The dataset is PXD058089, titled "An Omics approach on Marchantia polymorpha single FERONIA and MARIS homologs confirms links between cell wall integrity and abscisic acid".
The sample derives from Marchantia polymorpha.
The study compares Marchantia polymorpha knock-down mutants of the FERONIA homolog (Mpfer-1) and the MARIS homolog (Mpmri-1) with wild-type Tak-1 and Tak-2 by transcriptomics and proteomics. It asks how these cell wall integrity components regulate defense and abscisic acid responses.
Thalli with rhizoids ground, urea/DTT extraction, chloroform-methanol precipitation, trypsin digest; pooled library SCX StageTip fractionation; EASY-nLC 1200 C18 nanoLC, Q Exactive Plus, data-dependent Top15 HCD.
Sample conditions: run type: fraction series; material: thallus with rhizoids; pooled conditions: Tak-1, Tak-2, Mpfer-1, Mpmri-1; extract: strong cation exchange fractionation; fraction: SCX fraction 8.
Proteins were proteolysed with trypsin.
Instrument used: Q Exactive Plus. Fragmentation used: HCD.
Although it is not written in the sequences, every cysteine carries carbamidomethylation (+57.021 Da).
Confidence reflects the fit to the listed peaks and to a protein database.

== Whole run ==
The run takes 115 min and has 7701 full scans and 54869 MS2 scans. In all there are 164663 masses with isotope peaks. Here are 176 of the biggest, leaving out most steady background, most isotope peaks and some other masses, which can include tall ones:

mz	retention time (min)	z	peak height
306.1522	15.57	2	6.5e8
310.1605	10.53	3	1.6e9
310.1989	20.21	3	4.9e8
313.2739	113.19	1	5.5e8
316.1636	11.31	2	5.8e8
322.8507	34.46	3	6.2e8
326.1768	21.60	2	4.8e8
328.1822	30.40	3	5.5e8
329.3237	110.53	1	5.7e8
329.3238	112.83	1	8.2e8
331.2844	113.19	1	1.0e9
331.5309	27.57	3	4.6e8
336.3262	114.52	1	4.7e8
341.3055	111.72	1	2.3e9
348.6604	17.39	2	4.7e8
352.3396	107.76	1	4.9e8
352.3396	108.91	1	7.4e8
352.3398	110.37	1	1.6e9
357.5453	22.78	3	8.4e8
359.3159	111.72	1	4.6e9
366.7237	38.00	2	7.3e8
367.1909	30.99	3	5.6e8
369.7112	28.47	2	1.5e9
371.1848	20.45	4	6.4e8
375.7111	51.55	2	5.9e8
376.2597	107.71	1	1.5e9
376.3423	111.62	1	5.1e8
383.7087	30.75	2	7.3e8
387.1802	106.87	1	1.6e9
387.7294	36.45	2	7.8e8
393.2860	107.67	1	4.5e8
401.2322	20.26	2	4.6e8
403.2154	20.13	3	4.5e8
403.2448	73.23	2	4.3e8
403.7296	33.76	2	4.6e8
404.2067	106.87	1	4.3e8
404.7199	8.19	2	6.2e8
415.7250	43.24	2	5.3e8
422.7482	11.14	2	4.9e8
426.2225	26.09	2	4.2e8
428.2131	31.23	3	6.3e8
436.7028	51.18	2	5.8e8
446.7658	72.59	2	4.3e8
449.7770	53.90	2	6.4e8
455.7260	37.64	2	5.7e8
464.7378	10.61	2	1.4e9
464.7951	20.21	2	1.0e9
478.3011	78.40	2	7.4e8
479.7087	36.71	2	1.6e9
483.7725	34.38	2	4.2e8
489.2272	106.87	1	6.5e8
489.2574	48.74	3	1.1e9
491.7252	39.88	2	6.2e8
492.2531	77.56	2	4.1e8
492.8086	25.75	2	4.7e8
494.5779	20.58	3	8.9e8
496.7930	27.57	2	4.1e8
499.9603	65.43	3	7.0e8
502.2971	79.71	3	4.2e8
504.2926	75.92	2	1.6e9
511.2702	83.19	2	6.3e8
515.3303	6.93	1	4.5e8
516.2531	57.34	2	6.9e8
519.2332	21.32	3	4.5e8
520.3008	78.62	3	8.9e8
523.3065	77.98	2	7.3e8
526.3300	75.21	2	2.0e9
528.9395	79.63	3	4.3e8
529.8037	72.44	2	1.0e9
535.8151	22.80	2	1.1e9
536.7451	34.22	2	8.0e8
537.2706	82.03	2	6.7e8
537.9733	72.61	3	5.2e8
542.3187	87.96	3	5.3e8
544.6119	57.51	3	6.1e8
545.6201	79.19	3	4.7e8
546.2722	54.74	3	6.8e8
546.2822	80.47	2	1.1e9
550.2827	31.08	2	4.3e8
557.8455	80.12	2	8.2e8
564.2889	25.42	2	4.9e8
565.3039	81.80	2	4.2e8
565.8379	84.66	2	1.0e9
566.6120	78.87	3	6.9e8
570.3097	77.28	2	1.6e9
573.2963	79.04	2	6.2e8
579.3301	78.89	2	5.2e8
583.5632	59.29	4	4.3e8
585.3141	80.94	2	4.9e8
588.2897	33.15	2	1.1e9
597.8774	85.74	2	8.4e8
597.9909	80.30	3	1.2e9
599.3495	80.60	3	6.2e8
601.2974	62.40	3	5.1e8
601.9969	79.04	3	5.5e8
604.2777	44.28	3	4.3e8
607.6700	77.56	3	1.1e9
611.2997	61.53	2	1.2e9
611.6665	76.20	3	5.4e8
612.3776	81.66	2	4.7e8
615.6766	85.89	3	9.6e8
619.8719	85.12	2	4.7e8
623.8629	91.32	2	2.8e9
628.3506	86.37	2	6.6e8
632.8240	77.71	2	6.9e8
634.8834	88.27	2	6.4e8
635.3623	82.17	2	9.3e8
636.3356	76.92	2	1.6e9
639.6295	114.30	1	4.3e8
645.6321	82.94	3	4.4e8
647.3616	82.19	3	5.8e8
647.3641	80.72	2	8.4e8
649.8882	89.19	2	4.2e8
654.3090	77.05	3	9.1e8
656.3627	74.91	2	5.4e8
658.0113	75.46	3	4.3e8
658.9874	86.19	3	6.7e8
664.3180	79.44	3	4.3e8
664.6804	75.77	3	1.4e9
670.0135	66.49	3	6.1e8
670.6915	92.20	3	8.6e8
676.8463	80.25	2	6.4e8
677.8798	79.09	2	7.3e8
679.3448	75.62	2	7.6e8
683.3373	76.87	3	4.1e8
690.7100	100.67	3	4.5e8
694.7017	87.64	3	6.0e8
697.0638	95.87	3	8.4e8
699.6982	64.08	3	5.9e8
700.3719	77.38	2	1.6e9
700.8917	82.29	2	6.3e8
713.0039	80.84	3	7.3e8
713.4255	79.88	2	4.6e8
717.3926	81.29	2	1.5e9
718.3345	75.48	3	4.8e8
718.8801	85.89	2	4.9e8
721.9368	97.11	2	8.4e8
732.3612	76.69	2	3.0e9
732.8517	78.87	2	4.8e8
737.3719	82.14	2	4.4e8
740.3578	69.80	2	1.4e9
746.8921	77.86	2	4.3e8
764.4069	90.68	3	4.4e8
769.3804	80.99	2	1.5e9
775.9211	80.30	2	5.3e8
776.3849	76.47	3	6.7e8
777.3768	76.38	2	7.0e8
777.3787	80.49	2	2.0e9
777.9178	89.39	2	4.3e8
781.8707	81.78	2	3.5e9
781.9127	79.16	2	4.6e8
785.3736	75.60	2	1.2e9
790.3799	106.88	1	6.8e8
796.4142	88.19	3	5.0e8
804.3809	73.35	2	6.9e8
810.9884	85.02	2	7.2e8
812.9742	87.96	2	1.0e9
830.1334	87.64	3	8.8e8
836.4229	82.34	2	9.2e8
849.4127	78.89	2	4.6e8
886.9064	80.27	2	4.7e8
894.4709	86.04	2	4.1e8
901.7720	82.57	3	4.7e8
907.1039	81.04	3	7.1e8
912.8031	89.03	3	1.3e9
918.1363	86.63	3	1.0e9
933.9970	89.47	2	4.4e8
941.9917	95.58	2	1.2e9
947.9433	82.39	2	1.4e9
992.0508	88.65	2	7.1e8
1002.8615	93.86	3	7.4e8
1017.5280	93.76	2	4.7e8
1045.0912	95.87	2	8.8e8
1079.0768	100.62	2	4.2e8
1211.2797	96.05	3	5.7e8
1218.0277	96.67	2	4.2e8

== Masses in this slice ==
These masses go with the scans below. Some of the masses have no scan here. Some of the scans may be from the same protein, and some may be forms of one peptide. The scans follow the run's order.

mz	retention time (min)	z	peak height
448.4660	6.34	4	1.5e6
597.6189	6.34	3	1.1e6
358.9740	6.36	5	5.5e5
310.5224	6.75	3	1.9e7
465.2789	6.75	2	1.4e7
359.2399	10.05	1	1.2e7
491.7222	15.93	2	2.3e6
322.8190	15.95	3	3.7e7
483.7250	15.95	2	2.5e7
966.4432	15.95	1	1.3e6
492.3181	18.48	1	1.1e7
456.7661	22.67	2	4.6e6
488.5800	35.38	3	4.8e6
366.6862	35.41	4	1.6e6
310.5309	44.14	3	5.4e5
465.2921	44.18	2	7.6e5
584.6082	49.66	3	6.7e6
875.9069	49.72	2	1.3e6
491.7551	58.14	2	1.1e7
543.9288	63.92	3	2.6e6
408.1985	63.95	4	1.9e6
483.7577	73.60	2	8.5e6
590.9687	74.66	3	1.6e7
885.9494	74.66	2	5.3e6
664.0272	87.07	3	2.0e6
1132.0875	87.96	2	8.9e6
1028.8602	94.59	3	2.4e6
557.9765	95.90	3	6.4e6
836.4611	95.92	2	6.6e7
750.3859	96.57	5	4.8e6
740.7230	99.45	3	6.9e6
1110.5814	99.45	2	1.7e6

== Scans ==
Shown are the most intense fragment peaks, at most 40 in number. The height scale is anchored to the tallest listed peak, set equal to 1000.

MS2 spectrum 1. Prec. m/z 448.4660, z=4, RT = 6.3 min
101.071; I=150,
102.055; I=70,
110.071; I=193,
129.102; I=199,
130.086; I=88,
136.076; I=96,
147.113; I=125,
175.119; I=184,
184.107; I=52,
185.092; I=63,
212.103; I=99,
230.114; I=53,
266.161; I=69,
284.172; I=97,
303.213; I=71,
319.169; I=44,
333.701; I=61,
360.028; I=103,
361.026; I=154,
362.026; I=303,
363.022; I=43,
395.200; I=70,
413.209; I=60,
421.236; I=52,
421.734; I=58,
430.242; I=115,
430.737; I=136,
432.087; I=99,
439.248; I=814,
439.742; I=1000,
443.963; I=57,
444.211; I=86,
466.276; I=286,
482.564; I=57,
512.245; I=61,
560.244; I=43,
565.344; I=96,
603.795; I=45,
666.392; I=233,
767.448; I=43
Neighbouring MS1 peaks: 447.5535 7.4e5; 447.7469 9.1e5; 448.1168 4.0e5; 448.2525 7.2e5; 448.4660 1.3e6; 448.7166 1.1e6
ID: QGAAEQHKNGDELEHK, probability 90%
Protein: DOG1 domain-containing protein (AXG93_4129s1010, A0A176VE34)
Fragment ions:
101.071 → a1
102.055 → imm. E
110.071 → imm. H
129.102 → y1-H2O
130.086 → y1-NH3
147.113 → y1
266.161 → y2-H2O
284.172 → y2
319.169 → y5-H2O^2+
395.200 → y3-H2O
413.209 → y3
443.963 → precursor-H2O^4+
444.211 → precursor-NH3^4+
512.245 → y13^3+
560.244 → b11-NH3^2+
603.795 → y10^2+

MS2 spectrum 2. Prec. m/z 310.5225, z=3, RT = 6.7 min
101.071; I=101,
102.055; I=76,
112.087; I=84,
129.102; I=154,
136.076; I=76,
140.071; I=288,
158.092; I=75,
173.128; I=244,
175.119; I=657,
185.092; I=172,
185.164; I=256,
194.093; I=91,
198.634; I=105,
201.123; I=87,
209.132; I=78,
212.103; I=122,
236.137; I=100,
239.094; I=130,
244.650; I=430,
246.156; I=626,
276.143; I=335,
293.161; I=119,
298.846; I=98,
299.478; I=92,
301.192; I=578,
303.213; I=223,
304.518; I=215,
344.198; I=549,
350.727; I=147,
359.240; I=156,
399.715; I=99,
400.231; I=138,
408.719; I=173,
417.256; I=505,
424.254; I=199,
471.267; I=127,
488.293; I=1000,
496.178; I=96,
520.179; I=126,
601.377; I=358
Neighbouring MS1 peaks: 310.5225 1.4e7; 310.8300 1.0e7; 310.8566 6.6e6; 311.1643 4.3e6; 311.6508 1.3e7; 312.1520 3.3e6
ID: QTVIANKR, probability 99%
Protein: Branched-chain-amino-acid aminotransferase (AXG93_3719s1140, A0A176VQ00)
Fragment ions:
101.071 → a1
112.087 → imm. R-NH3
158.092 → y1-NH3
173.128 → int. TV-CO
175.119 → y1
201.123 → int. TV
209.132 → y3^2+
212.103 → b2-H2O
236.137 → y4-NH3^2+
244.650 → y4^2+
301.192 → y5^2+
303.213 → y2
304.518 → precursor-H2O^3+
350.727 → y6^2+
400.231 → y3-NH3
417.256 → y3
424.254 → b4-H2O
471.267 → y4-NH3
488.293 → y4
601.377 → y5

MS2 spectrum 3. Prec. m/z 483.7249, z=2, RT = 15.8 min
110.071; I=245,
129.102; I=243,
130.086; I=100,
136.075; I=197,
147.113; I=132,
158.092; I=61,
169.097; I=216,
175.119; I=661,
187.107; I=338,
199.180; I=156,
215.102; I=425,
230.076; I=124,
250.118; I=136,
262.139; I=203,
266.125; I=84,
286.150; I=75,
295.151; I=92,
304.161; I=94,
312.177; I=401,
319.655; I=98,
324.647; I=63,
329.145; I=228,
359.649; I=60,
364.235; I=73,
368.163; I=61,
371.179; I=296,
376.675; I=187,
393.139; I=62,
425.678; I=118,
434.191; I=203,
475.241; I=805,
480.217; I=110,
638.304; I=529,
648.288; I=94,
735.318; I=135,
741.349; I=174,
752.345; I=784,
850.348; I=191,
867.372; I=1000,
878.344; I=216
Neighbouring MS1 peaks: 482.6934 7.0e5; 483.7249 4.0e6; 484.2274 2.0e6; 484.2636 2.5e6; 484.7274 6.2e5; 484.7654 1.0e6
ID: VDNYYHR, probability 99%
Protein: Branched-chain-amino-acid aminotransferase (AXG93_3719s1140, A0A176VQ00)
Fragment ions:
110.071 → imm. H
136.075 → imm. Y
158.092 → y1-NH3
175.119 → y1
187.107 → a2
215.102 → b2
230.076 → int. DN
295.151 → y2-NH3
312.177 → y2
319.655 → y4^2+
329.145 → b3
368.163 → y5-NH3^2+
376.675 → y5^2+
393.139 → int. DNY
425.678 → y6-NH3^2+
434.191 → y6^2+
475.241 → y3
638.304 → y4
735.318 → y5-NH3
752.345 → y5
850.348 → y6-NH3
867.372 → y6

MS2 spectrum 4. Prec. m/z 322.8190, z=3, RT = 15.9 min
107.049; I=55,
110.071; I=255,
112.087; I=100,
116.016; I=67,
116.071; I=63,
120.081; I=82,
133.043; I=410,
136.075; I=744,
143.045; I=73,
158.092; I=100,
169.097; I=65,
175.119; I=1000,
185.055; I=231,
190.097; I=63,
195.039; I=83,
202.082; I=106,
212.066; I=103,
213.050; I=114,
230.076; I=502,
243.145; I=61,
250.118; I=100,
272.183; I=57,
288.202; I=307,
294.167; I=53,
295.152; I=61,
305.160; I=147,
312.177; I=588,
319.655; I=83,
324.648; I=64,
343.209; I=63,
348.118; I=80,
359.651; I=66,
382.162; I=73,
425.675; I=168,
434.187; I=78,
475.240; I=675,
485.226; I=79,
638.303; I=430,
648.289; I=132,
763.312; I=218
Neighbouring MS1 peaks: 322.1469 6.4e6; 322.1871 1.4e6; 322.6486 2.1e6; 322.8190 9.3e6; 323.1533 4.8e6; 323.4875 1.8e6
The same neutral mass as scan 3, at another charge and at about the same time. Recurring here: that scan's y1, y2, y3, y4, y4^2+ and y6^2+.
ID: VDNYYHR, probability 99%
Protein: Branched-chain-amino-acid aminotransferase (AXG93_3719s1140, A0A176VQ00)
Fragment ions:
110.071 → imm. H
112.087 → imm. R-NH3
136.075 → imm. Y
158.092 → y1-NH3
175.119 → y1
202.082 → int. DN-CO
230.076 → int. DN
294.167 → y2-H2O
295.152 → y2-NH3
312.177 → y2
319.655 → y4^2+
425.675 → y6-NH3^2+
434.187 → y6^2+
475.240 → y3
638.303 → y4

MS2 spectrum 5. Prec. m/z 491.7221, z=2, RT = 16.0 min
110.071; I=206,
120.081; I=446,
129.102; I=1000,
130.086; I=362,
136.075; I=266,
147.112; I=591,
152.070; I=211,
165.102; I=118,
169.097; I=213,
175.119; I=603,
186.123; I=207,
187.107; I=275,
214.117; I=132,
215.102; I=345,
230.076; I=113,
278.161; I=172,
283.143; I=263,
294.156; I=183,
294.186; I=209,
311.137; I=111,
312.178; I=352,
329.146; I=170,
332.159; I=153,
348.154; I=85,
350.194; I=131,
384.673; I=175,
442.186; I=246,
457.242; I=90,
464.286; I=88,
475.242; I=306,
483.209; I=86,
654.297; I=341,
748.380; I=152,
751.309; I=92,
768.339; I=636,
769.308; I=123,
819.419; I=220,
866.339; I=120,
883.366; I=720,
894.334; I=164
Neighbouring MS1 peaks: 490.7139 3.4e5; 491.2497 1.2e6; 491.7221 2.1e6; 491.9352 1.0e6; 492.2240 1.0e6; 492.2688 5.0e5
ID: no peptide assigned

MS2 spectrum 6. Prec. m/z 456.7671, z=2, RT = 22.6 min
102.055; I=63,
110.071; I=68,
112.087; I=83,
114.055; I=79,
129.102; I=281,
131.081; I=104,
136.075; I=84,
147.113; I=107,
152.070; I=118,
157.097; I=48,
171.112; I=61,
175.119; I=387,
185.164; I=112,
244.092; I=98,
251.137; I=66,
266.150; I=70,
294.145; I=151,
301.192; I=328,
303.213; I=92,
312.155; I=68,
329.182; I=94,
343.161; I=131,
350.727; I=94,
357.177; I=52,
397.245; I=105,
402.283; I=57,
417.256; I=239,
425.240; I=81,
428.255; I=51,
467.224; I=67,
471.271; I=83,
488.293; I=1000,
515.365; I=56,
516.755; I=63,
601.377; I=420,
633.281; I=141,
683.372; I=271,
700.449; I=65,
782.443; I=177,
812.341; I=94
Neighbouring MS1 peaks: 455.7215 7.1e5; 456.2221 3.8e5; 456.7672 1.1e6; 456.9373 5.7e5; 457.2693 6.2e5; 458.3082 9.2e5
Against scan 2, the neutral mass is about 17.03 Da lighter. The peaks in common include that scan's y1, y2, y3, y4, y5, y5^2+ and y6^2+.
ID: (-17.03)-QTVIANKR, probability 99%
Protein: Branched-chain-amino-acid aminotransferase (AXG93_3719s1140, A0A176VQ00)
Fragment ions:
112.087 → imm. R-NH3
175.119 → y1
294.145 → b3-H2O
301.192 → y5^2+
303.213 → y2
312.155 → b3
350.727 → y6^2+
397.245 → a4
417.256 → y3
425.240 → b4
471.271 → y4-NH3
488.293 → y4
601.377 → y5
700.449 → y6

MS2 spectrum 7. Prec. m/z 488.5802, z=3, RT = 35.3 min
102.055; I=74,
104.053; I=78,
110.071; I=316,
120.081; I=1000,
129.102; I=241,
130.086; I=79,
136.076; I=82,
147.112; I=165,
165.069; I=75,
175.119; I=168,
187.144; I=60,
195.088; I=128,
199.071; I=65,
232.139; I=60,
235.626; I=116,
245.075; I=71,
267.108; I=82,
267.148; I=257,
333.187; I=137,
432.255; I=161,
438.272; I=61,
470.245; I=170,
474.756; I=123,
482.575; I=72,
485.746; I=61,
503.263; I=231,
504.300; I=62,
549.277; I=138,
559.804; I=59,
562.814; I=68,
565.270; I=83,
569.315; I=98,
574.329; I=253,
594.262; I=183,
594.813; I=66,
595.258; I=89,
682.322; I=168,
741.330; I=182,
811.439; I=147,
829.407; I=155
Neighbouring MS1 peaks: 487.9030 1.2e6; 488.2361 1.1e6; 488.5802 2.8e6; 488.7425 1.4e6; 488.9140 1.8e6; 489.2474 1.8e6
ID: EDTLGHEIVHSAR, probability 99%
Protein: MI domain-containing protein (AXG93_4343s1630, A0A176VVE9)
Fragment ions:
102.055 → a1
110.071 → imm. H
175.119 → y1
235.626 → y4^2+
245.075 → b2
333.187 → y3
470.245 → y4
474.756 → y8^2+
482.575 → precursor-H2O^3+
503.263 → y9^2+
559.804 → y10^2+
569.315 → y5
811.439 → y7
Probably mixed in: HEQAAGFM(+15.99)AATVGR/3 at m/z 487.90, with y2 232.139, b2 267.108, y4 432.255, y6 574.329, b6 594.262, b7 741.330

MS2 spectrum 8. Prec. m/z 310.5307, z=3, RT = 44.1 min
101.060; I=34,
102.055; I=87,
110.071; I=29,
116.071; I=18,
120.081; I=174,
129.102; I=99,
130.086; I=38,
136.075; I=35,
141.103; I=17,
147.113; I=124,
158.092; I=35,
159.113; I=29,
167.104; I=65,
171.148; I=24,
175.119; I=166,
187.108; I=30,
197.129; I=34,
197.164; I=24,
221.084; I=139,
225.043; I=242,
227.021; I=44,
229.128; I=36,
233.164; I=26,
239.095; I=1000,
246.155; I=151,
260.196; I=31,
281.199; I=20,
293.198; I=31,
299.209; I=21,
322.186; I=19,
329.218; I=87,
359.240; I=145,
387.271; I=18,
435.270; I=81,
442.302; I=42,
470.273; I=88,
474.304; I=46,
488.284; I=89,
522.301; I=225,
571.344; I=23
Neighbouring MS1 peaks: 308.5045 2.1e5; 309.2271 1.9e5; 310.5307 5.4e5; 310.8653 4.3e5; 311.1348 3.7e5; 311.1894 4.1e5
ID: KSIIELAR, probability 95%
Protein: Branched-chain-amino-acid aminotransferase (AXG93_3719s1140, A0A176VQ00)
Fragment ions:
102.055 → imm. E
158.092 → y1-NH3
175.119 → y1
229.128 → y2-NH3
246.155 → y2
329.218 → b3
359.240 → y3
442.302 → b4
470.273 → y4-H2O
488.284 → y4
571.344 → b5

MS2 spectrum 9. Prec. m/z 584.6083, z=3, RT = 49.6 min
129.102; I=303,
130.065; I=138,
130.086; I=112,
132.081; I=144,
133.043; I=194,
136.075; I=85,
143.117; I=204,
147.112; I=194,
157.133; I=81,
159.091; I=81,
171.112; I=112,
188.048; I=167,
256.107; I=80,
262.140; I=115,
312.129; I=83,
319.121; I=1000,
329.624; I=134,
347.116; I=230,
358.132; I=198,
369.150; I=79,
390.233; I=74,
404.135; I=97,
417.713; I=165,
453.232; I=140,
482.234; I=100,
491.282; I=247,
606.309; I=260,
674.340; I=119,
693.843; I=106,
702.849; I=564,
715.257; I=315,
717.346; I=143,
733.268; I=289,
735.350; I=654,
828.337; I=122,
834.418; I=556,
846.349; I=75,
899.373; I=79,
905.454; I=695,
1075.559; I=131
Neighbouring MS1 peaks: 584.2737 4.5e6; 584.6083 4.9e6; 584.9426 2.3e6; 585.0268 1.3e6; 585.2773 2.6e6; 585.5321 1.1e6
ID: CWGGGGTGLAVEDTKDK with an M+1 precursor, probability 99%
Protein: MI domain-containing protein (AXG93_4343s1630, A0A176VVE9)
Fragment ions:
129.102 → y1-H2O
130.086 → y1-NH3
133.043 → a1
143.117 → int. GL-CO
147.112 → y1
159.091 → imm. W
171.112 → int. GL
262.140 → y2
319.121 → a2
347.116 → b2
390.233 → y3
404.135 → b3
417.713 → y7^2+
453.232 → y8^2+
491.282 → y4
606.309 → y5
674.340 → y14^2+
693.843 → y15-H2O^2+
702.849 → y15^2+
715.257 → b8-H2O
717.346 → y6-H2O
733.268 → b8
735.350 → y6
828.337 → b9-H2O
834.418 → y7
846.349 → b9
899.373 → b10-H2O
905.454 → y8
1075.559 → y10

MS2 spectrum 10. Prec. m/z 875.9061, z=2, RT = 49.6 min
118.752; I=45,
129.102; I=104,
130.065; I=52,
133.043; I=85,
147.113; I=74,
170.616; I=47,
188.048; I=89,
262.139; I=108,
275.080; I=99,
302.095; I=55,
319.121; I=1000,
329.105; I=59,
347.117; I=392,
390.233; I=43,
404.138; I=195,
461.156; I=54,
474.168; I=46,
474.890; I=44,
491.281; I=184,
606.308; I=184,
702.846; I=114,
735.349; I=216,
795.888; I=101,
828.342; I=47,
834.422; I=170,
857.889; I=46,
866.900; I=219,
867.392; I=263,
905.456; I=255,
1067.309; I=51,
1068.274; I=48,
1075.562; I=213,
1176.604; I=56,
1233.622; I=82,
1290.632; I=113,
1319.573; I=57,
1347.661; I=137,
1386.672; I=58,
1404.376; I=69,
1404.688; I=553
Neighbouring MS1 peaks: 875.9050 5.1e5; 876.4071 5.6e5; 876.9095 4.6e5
ID: CWGGGGTGLAVEDTKDK, probability 99%
Protein: MI domain-containing protein (AXG93_4343s1630, A0A176VVE9)
Fragment ions:
129.102 → y1-H2O
133.043 → a1
147.113 → y1
262.139 → y2
319.121 → a2
329.105 → b2-H2O
347.117 → b2
390.233 → y3
404.138 → b3
461.156 → b4
491.281 → y4
606.308 → y5
702.846 → y15^2+
735.349 → y6
795.888 → y16^2+
828.342 → b9-H2O
834.422 → y7
866.900 → precursor-H2O^2+
867.392 → precursor-NH3^2+
905.456 → y8
1075.562 → y10
1176.604 → y11
1233.622 → y12
1290.632 → y13
1347.661 → y14
1386.672 → y15-H2O
1404.688 → y15

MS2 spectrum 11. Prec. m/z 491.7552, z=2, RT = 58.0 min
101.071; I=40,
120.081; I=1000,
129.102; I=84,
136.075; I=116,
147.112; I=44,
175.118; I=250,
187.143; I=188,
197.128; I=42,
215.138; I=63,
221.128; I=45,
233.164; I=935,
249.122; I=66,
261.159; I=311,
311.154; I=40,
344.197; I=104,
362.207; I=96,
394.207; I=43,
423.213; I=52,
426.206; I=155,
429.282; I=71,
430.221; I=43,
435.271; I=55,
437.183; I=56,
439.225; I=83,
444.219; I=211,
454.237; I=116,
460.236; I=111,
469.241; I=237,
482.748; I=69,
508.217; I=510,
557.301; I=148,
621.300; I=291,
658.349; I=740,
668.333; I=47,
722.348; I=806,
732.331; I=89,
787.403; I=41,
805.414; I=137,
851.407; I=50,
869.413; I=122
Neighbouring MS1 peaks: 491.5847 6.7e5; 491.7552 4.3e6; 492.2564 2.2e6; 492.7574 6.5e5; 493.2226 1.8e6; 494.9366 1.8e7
ID: LFTLAM(+15.99)DR, probability 99%
Protein: MI domain-containing protein (AXG93_4343s1630, A0A176VVE9)
Fragment ions:
120.081 → imm. F
175.118 → y1
187.143 → int. TL-CO
197.128 → int. TL-H2O
215.138 → int. TL
221.128 → int. FT-CO
233.164 → a2
249.122 → int. FT
261.159 → b2
311.154 → y5^2+
344.197 → b3-H2O
362.207 → b3
426.206 → y7-H2O^2+
437.183 → y3
444.219 → y4-CH4SO
482.748 → precursor-H2O^2+
508.217 → y4
557.301 → y5-CH4SO
621.300 → y5
658.349 → y6-CH4SO
722.348 → y6
805.414 → y7-CH4SO
851.407 → y7-H2O
869.413 → y7

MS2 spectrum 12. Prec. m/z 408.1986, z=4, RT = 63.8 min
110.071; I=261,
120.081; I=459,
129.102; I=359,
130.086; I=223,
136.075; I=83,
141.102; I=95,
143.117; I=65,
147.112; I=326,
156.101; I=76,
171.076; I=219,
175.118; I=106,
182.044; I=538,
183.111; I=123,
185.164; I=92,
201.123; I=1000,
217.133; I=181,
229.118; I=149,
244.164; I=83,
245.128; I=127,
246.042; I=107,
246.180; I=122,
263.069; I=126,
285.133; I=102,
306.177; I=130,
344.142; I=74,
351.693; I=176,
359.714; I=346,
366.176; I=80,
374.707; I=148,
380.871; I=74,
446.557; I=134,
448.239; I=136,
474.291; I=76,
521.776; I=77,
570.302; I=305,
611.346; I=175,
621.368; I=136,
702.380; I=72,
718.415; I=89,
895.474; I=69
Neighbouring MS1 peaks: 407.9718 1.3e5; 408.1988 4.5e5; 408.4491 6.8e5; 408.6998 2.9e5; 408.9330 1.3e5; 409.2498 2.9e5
ID: DLDM(+15.99)PFFHHEVVK, probability 99%
Protein: MI domain-containing protein (AXG93_4343s1630, A0A176VVE9)
Fragment ions:
110.071 → imm. H
120.081 → imm. F
129.102 → y1-H2O
130.086 → y1-NH3
147.112 → y1
201.123 → a2
217.133 → int. PF-CO
229.118 → b2
245.128 → int. PF
246.180 → y2
263.069 → int. DM(+15.99)
285.133 → int. FH
306.177 → y5^2+
344.142 → b3
366.176 → int. HEV
374.707 → y6^2+
448.239 → y7^2+
474.291 → y4
521.776 → y8^2+
570.302 → y9^2+
611.346 → y5
895.474 → y7

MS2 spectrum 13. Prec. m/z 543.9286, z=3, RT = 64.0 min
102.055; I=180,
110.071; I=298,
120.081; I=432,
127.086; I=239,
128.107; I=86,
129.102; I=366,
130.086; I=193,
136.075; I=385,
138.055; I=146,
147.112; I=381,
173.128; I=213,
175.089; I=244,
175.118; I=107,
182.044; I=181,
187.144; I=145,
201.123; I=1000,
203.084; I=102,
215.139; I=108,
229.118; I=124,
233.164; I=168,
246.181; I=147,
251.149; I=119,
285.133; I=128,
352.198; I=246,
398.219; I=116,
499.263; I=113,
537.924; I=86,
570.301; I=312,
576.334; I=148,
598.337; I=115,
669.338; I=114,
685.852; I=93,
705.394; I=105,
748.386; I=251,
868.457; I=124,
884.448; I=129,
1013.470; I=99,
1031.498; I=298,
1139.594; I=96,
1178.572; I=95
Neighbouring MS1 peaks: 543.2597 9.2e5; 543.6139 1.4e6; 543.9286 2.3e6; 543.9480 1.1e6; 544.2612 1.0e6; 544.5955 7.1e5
The same neutral mass as scan 12, in a different charge state and at about the same time. Recurring here: scan 12's b2, y1, y2 and y9^2+.
ID: DLDM(+15.99)PFFHHEVVK, probability 90%
Protein: MI domain-containing protein (AXG93_4343s1630, A0A176VVE9)
Fragment ions:
102.055 → imm. E
110.071 → imm. H
120.081 → imm. F
129.102 → y1-H2O
130.086 → y1-NH3
147.112 → y1
173.128 → y3^2+
201.123 → a2
229.118 → b2
246.181 → y2
285.133 → int. FH
537.924 → precursor-H2O^3+
570.301 → y9^2+
1139.594 → y9

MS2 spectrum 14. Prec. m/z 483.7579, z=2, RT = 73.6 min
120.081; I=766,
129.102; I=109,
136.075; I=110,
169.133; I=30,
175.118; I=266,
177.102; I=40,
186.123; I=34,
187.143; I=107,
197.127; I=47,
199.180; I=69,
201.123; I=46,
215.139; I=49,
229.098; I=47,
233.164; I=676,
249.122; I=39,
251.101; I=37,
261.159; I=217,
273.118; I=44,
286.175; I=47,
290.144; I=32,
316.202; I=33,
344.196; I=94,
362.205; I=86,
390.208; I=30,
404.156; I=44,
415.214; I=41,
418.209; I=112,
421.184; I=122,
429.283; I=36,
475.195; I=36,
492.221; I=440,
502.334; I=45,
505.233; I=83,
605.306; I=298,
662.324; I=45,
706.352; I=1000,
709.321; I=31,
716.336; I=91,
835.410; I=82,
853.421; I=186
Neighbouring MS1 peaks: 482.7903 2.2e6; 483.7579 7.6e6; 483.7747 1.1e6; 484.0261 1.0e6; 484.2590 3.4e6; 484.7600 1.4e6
Against scan 11, this peptide measures about 15.99 Da lighter. Shared peaks include scan 11's b2, b3 and y1. Shifted by that mass: scan 11's y3 to 421.184, y4 to 492.221, y5 to 605.306, y6 to 706.352, y7 to 853.421.
ID: LFTLAMDR, probability 99%
Protein: MI domain-containing protein (AXG93_4343s1630, A0A176VVE9)
Fragment ions:
120.081 → imm. F
175.118 → y1
187.143 → int. TL-CO
197.127 → int. TL-H2O
215.139 → int. TL
233.164 → a2
249.122 → int. FT
261.159 → b2
273.118 → y2-NH3
286.175 → int. TLA
290.144 → y2
344.196 → b3-H2O
362.205 → b3
404.156 → y3-NH3
418.209 → y7-H2O^2+
421.184 → y3
475.195 → y4-NH3
492.221 → y4
605.306 → y5
706.352 → y6
835.410 → y7-H2O
853.421 → y7

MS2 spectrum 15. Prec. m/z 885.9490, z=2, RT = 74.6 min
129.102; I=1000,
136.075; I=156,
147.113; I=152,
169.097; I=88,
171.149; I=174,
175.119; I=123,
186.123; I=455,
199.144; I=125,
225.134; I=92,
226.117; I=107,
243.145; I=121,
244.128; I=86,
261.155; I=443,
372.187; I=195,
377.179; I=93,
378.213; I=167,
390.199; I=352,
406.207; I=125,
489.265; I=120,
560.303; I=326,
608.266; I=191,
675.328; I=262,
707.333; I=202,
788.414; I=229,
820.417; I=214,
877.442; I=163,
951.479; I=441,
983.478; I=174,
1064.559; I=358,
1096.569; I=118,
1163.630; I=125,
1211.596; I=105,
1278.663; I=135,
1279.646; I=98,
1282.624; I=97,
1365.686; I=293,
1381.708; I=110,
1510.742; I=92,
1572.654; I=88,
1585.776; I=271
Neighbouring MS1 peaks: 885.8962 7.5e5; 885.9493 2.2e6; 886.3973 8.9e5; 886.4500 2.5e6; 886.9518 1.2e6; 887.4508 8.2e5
ID: GKGYSDVLYLDAVENK, probability 99%
Protein: Branched-chain-amino-acid aminotransferase (AXG93_3719s1140, A0A176VQ00)
Fragment ions:
129.102 → y1-H2O
136.075 → imm. Y
147.113 → y1
169.097 → b2-NH3
186.123 → b2
225.134 → b3-H2O
226.117 → b3-NH3
243.145 → b3
244.128 → y2-NH3
261.155 → y2
372.187 → y3-H2O
378.213 → a4
390.199 → y3
406.207 → b4
489.265 → y4
560.303 → y5
608.266 → b6
675.328 → y6
707.333 → b7
788.414 → y7
820.417 → b8
877.442 → precursor-NH3^2+
951.479 → y8
983.478 → b9
1064.559 → y9
1096.569 → b10
1163.630 → y10
1211.596 → b11
1278.663 → y11
1282.624 → b12
1365.686 → y12
1381.708 → b13
1510.742 → b14
1585.776 → y14

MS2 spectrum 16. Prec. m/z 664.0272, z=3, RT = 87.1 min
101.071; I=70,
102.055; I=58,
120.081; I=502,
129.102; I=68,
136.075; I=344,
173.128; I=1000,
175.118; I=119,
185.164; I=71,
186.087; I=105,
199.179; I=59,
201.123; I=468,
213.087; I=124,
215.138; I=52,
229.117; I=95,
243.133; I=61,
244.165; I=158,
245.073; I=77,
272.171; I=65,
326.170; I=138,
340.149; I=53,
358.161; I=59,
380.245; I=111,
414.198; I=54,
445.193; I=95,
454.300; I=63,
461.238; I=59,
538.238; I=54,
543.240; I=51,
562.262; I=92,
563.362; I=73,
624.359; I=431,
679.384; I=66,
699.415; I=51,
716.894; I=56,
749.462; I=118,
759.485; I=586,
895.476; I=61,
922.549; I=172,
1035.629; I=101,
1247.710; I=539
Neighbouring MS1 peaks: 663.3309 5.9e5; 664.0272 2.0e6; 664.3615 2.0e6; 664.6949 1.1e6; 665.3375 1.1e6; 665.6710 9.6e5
ID: SLEDLGQPDLYPVFLKR, probability 99%
Protein: MI domain-containing protein (AXG93_4343s1630, A0A176VVE9)
Fragment ions:
101.071 → imm. Q
102.055 → imm. E
120.081 → imm. F
136.075 → imm. Y
173.128 → a2
175.118 → y1
186.087 → int. GQ
201.123 → b2
213.087 → int. PD
215.138 → int. LE-CO
229.117 → int. DL
243.133 → int. LE
326.170 → int. PDL
340.149 → int. LED-H2O
358.161 → int. LED
380.245 → y6^2+
414.198 → int. DLGQ
445.193 → b4
563.362 → y4
624.359 → y10^2+
679.384 → y11-H2O^2+
716.894 → y12^2+
759.485 → y6
895.476 → y15^2+
922.549 → y7
1035.629 → y8
1247.710 → y10

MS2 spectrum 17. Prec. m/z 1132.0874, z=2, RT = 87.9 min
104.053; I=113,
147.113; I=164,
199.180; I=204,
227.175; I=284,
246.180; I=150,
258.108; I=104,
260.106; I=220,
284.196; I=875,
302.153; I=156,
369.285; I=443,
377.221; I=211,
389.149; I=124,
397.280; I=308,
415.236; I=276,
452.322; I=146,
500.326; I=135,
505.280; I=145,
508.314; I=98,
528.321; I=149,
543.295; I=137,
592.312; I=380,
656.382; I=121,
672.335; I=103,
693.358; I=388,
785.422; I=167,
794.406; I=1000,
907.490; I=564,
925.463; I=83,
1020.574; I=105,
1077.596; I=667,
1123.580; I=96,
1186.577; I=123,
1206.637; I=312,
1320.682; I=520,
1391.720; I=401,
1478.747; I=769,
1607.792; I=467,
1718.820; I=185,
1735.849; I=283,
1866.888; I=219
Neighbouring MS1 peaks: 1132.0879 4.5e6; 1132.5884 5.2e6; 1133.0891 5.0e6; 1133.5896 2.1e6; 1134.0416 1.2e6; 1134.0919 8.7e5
ID: LLGLMQESANEGLITTSQMVK, probability 99%
Protein: MI domain-containing protein (AXG93_4343s1630, A0A176VVE9)
Fragment ions:
104.053 → imm. M
147.113 → y1
199.180 → a2
227.175 → b2
246.180 → y2
258.108 → int. QE
260.106 → int. MQ
284.196 → b3
302.153 → int. GLM
369.285 → a4
377.221 → y3
389.149 → int. MQE
397.280 → b4
415.236 → int. LGLM
500.326 → a5
505.280 → y4
528.321 → b5
592.312 → y5
656.382 → b6
693.358 → y6
785.422 → b7
794.406 → y7
907.490 → y8
1020.574 → y9
1077.596 → y10
1123.580 → precursor-NH3^2+
1186.577 → b11
1206.637 → y11
1320.682 → y12
1391.720 → y13
1478.747 → y14
1607.792 → y15
1718.820 → y16-NH3
1735.849 → y16
1866.888 → y17

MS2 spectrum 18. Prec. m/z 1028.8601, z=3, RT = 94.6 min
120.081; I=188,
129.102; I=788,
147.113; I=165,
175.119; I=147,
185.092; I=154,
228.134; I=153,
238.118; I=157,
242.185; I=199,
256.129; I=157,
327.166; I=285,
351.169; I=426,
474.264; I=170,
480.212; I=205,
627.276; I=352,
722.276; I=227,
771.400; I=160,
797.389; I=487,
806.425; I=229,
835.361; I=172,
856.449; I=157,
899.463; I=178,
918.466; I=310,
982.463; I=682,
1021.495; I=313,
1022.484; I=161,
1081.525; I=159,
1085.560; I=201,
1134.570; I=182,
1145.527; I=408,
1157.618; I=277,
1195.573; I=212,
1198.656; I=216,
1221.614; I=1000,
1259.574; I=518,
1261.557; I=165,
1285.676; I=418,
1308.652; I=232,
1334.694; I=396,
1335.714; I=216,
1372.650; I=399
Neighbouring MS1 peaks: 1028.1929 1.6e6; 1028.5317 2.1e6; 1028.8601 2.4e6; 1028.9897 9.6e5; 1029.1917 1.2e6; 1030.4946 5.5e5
ID: GELKPFGNLELSPSAAVLNYGQGLFEGM(+15.99)K with an M+2 precursor, probability 90%
Protein: Branched-chain-amino-acid aminotransferase (AXG93_3719s1140, A0A176VQ00)
Fragment ions:
120.081 → imm. F
129.102 → y1-H2O
147.113 → y1
185.092 → int. SP
228.134 → int. NL
238.118 → int. PSA-H2O
242.185 → int. LK
256.129 → int. PSA
327.166 → int. PSAA
351.169 → y3
480.212 → y4
627.276 → y5
797.389 → y7
806.425 → b16^2+
918.466 → y9-CH4SO
982.463 → y9
1081.525 → y10-CH4SO
1085.560 → b10
1134.570 → b22-H2O^2+
1145.527 → y10
1195.573 → y11-CH4SO
1198.656 → b11
1259.574 → y11
1285.676 → b12
1308.652 → y12-CH4SO
1372.650 → y12

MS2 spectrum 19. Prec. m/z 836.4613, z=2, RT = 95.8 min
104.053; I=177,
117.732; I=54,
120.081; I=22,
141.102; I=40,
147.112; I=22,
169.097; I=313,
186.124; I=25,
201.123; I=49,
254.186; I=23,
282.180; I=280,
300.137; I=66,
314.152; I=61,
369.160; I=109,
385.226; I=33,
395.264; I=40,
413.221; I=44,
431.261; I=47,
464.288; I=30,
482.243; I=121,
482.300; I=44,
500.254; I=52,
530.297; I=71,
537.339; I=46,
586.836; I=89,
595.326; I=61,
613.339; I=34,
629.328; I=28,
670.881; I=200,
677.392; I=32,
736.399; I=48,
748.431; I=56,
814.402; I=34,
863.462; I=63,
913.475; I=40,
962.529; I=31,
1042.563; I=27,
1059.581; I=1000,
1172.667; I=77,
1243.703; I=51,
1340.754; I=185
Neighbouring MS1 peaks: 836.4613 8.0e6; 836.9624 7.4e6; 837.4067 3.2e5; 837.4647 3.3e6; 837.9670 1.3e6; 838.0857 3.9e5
ID: LSMPALPVDAFVNAVK, probability 99%
Protein: Branched-chain-amino-acid aminotransferase (AXG93_3719s1140, A0A176VQ00)
Fragment ions:
104.053 → imm. M
120.081 → imm. F
141.102 → int. PA-CO
147.112 → y1
169.097 → int. PA
201.123 → b2
282.180 → int. PAL
300.137 → int. MPA
314.152 → b3-H2O
413.221 → int. MPAL
431.261 → y4
482.243 → b5-H2O
500.254 → b5
530.297 → y10^2+
586.836 → y11^2+
595.326 → b6-H2O
613.339 → b6
629.328 → int. PVDAFV
670.881 → y13^2+
677.392 → y6
736.399 → y14^2+
748.431 → y7
863.462 → y8
962.529 → y9
1042.563 → y10-NH3
1059.581 → y10
1172.667 → y11
1243.703 → y12
1340.754 → y13

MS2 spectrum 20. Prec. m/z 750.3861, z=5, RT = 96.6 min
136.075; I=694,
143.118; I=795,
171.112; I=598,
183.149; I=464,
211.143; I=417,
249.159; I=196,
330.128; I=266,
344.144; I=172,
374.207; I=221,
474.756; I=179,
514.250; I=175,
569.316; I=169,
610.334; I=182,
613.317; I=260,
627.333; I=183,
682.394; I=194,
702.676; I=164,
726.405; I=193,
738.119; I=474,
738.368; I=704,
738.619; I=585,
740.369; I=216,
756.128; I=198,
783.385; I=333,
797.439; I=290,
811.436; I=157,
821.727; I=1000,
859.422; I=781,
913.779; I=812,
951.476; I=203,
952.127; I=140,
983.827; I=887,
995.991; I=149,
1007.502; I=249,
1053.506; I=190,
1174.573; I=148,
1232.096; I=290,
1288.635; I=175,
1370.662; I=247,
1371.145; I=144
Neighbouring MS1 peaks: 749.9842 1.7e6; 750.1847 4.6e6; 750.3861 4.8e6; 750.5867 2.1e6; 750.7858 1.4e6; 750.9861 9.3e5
ID: AVVDDILAPLYLDEIDEELREDTLGHEIVHSAR with an M+2 precursor, probability 99%
Protein: MI domain-containing protein (AXG93_4343s1630, A0A176VVE9)
Fragment ions:
136.075 → imm. Y
143.118 → a2
171.112 → b2
183.149 → int. PL-CO
211.143 → int. PL
330.128 → int. VDD
344.144 → int. DDI
374.207 → int. PLY
474.756 → y8^2+
569.316 → y5
610.334 → y11^2+
613.317 → b6
682.394 → y6
702.676 → y18^3+
726.405 → b7
740.369 → y19^3+
783.385 → y20^3+
797.439 → b8
811.436 → y7
821.727 → y21^3+
859.422 → y22^3+
913.779 → y23^3+
951.476 → y24^3+
983.827 → y25^3+
995.991 → y17^2+
1007.502 → y26^3+
1053.506 → y18^2+
1174.573 → y20^2+
1232.096 → y21^2+
1288.635 → y22^2+

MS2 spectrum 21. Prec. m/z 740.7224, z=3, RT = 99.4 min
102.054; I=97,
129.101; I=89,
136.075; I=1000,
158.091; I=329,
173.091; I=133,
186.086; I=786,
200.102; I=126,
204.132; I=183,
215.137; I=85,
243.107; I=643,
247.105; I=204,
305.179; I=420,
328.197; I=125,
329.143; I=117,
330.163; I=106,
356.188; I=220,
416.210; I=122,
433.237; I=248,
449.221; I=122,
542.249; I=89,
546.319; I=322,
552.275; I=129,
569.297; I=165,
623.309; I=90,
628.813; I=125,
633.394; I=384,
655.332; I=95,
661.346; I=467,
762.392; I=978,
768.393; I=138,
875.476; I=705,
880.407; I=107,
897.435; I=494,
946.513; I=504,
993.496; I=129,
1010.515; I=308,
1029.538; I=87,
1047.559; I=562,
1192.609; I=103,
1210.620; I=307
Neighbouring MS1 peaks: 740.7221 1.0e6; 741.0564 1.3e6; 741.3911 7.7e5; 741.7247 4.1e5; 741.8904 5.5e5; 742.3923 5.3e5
ID: NAGLGGVAQELYTALTDIQTGK, probability 99%
Protein: Branched-chain-amino-acid aminotransferase (AXG93_3719s1140, A0A176VQ00)
Fragment ions:
102.054 → imm. E
129.101 → y1-H2O
136.075 → imm. Y
158.091 → a2
173.091 → int. TA
186.086 → b2
200.102 → int. AQ
204.132 → y2
215.137 → int. LT
243.107 → b3
305.179 → y3
328.197 → a4
329.143 → int. AQE
330.163 → int. LTD
356.188 → b4
416.210 → y4-NH3
433.237 → y4
546.319 → y5
552.275 → b7-NH3
569.297 → b7
623.309 → b8-NH3
661.346 → y6
762.392 → y7
768.393 → b9
875.476 → y8
880.407 → b10-NH3
897.435 → b10
946.513 → y9
993.496 → b11-NH3
1010.515 → b11
1047.559 → y10
1192.609 → y11-H2O
1210.620 → y11

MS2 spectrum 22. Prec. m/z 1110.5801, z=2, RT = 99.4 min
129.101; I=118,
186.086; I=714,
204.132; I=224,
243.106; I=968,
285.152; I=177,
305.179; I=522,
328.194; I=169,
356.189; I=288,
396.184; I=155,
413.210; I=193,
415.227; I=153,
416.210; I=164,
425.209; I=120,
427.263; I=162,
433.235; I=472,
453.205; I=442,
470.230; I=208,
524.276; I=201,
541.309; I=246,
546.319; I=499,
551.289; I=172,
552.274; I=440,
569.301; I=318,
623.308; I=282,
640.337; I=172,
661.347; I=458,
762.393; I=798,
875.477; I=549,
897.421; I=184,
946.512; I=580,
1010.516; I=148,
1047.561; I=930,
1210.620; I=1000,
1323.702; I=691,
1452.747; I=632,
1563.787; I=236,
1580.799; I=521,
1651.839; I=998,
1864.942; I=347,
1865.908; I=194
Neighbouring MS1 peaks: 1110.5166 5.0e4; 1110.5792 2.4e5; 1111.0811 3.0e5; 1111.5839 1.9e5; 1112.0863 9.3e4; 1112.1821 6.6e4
The same neutral mass as scan 21, in a different charge state and at about the same time. Shared peaks include scan 21's y4, y5, y6, y7, y8, y9, y10 and y11.
ID: NAGLGGVAQELYTALTDIQTGK, probability 99%
Protein: Branched-chain-amino-acid aminotransferase (AXG93_3719s1140, A0A176VQ00)
Fragment ions:
129.101 → y1-H2O
186.086 → b2
204.132 → y2
243.106 → b3
285.152 → int. GLGG
305.179 → y3
328.194 → a4
356.189 → b4
396.184 → b5-NH3
413.210 → b5
415.227 → y4-H2O
416.210 → y4-NH3
433.235 → y4
453.205 → b6-NH3
470.230 → b6
546.319 → y5
551.289 → b7-H2O
552.274 → b7-NH3
569.301 → b7
623.308 → b8-NH3
640.337 → b8
661.347 → y6
762.393 → y7
875.477 → y8
946.512 → y9
1010.516 → b11
1047.561 → y10
1210.620 → y11
1323.702 → y12
1452.747 → y13
1563.787 → y14-NH3
1580.799 → y14
1651.839 → y15
1864.942 → y18

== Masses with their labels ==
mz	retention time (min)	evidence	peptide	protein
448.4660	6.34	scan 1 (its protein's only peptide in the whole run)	QGAAEQHKNGDELEHK	DOG1 domain-containing protein (A0A176VE34) (rests on one peptide)
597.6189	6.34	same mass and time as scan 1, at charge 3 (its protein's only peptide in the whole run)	QGAAEQHKNGDELEHK	DOG1 domain-containing protein (A0A176VE34) (rests on one peptide)
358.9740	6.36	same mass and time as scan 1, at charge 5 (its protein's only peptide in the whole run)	QGAAEQHKNGDELEHK	DOG1 domain-containing protein (A0A176VE34) (rests on one peptide)
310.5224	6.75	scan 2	QTVIANKR	Branched-chain-amino-acid aminotransferase (A0A176VQ00)
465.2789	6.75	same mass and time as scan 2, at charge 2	QTVIANKR	Branched-chain-amino-acid aminotransferase (A0A176VQ00)
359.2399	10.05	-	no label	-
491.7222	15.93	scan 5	no label	-
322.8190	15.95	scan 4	VDNYYHR	Branched-chain-amino-acid aminotransferase (A0A176VQ00)
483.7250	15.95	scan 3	VDNYYHR	Branched-chain-amino-acid aminotransferase (A0A176VQ00)
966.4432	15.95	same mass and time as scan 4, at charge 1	VDNYYHR	Branched-chain-amino-acid aminotransferase (A0A176VQ00)
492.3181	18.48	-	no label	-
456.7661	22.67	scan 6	(-17.03)-QTVIANKR	Branched-chain-amino-acid aminotransferase (A0A176VQ00)
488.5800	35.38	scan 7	EDTLGHEIVHSAR	MI domain-containing protein (A0A176VVE9)
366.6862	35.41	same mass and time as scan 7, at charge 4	EDTLGHEIVHSAR	MI domain-containing protein (A0A176VVE9)
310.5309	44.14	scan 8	KSIIELAR	Branched-chain-amino-acid aminotransferase (A0A176VQ00)
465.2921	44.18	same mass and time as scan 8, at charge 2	KSIIELAR	Branched-chain-amino-acid aminotransferase (A0A176VQ00)
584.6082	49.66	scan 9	CWGGGGTGLAVEDTKDK with an M+1 precursor	MI domain-containing protein (A0A176VVE9)
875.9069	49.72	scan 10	CWGGGGTGLAVEDTKDK	MI domain-containing protein (A0A176VVE9)
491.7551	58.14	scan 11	LFTLAM(+15.99)DR	MI domain-containing protein (A0A176VVE9)
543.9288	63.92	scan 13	DLDM(+15.99)PFFHHEVVK	MI domain-containing protein (A0A176VVE9)
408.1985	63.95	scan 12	DLDM(+15.99)PFFHHEVVK	MI domain-containing protein (A0A176VVE9)
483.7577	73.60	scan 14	LFTLAMDR	MI domain-containing protein (A0A176VVE9)
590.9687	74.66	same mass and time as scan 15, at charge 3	GKGYSDVLYLDAVENK	Branched-chain-amino-acid aminotransferase (A0A176VQ00)
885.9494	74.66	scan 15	GKGYSDVLYLDAVENK	Branched-chain-amino-acid aminotransferase (A0A176VQ00)
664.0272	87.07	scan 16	SLEDLGQPDLYPVFLKR	MI domain-containing protein (A0A176VVE9)
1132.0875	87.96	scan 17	LLGLMQESANEGLITTSQMVK	MI domain-containing protein (A0A176VVE9)
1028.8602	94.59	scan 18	GELKPFGNLELSPSAAVLNYGQGLFEGM(+15.99)K with an M+2 precursor	Branched-chain-amino-acid aminotransferase (A0A176VQ00)
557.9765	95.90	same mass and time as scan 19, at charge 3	LSMPALPVDAFVNAVK	Branched-chain-amino-acid aminotransferase (A0A176VQ00)
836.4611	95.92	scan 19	LSMPALPVDAFVNAVK	Branched-chain-amino-acid aminotransferase (A0A176VQ00)
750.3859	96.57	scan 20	AVVDDILAPLYLDEIDEELREDTLGHEIVHSAR with an M+2 precursor	MI domain-containing protein (A0A176VVE9)
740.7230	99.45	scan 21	NAGLGGVAQELYTALTDIQTGK	Branched-chain-amino-acid aminotransferase (A0A176VQ00)
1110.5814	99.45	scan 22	NAGLGGVAQELYTALTDIQTGK	Branched-chain-amino-acid aminotransferase (A0A176VQ00)

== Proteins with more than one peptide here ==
- Scans 2, 3, 4, 6, 8, 15, 18, 19, 21 and 22: 7 peptides of Branched-chain-amino-acid aminotransferase (AXG93_3719s1140, A0A176VQ00). These scans cover residues 133-161, 189-212, 267-273, 300-315, 349-356 and 404-425 of its 437 residues.
- Scans 7, 9, 10, 11, 12, 13, 14, 16, 17 and 20: 7 peptides of MI domain-containing protein (AXG93_4343s1630, A0A176VVE9). These scans cover residues 444-468, 525-557, 572-588, 611-623 and 637-657 of its 711 residues.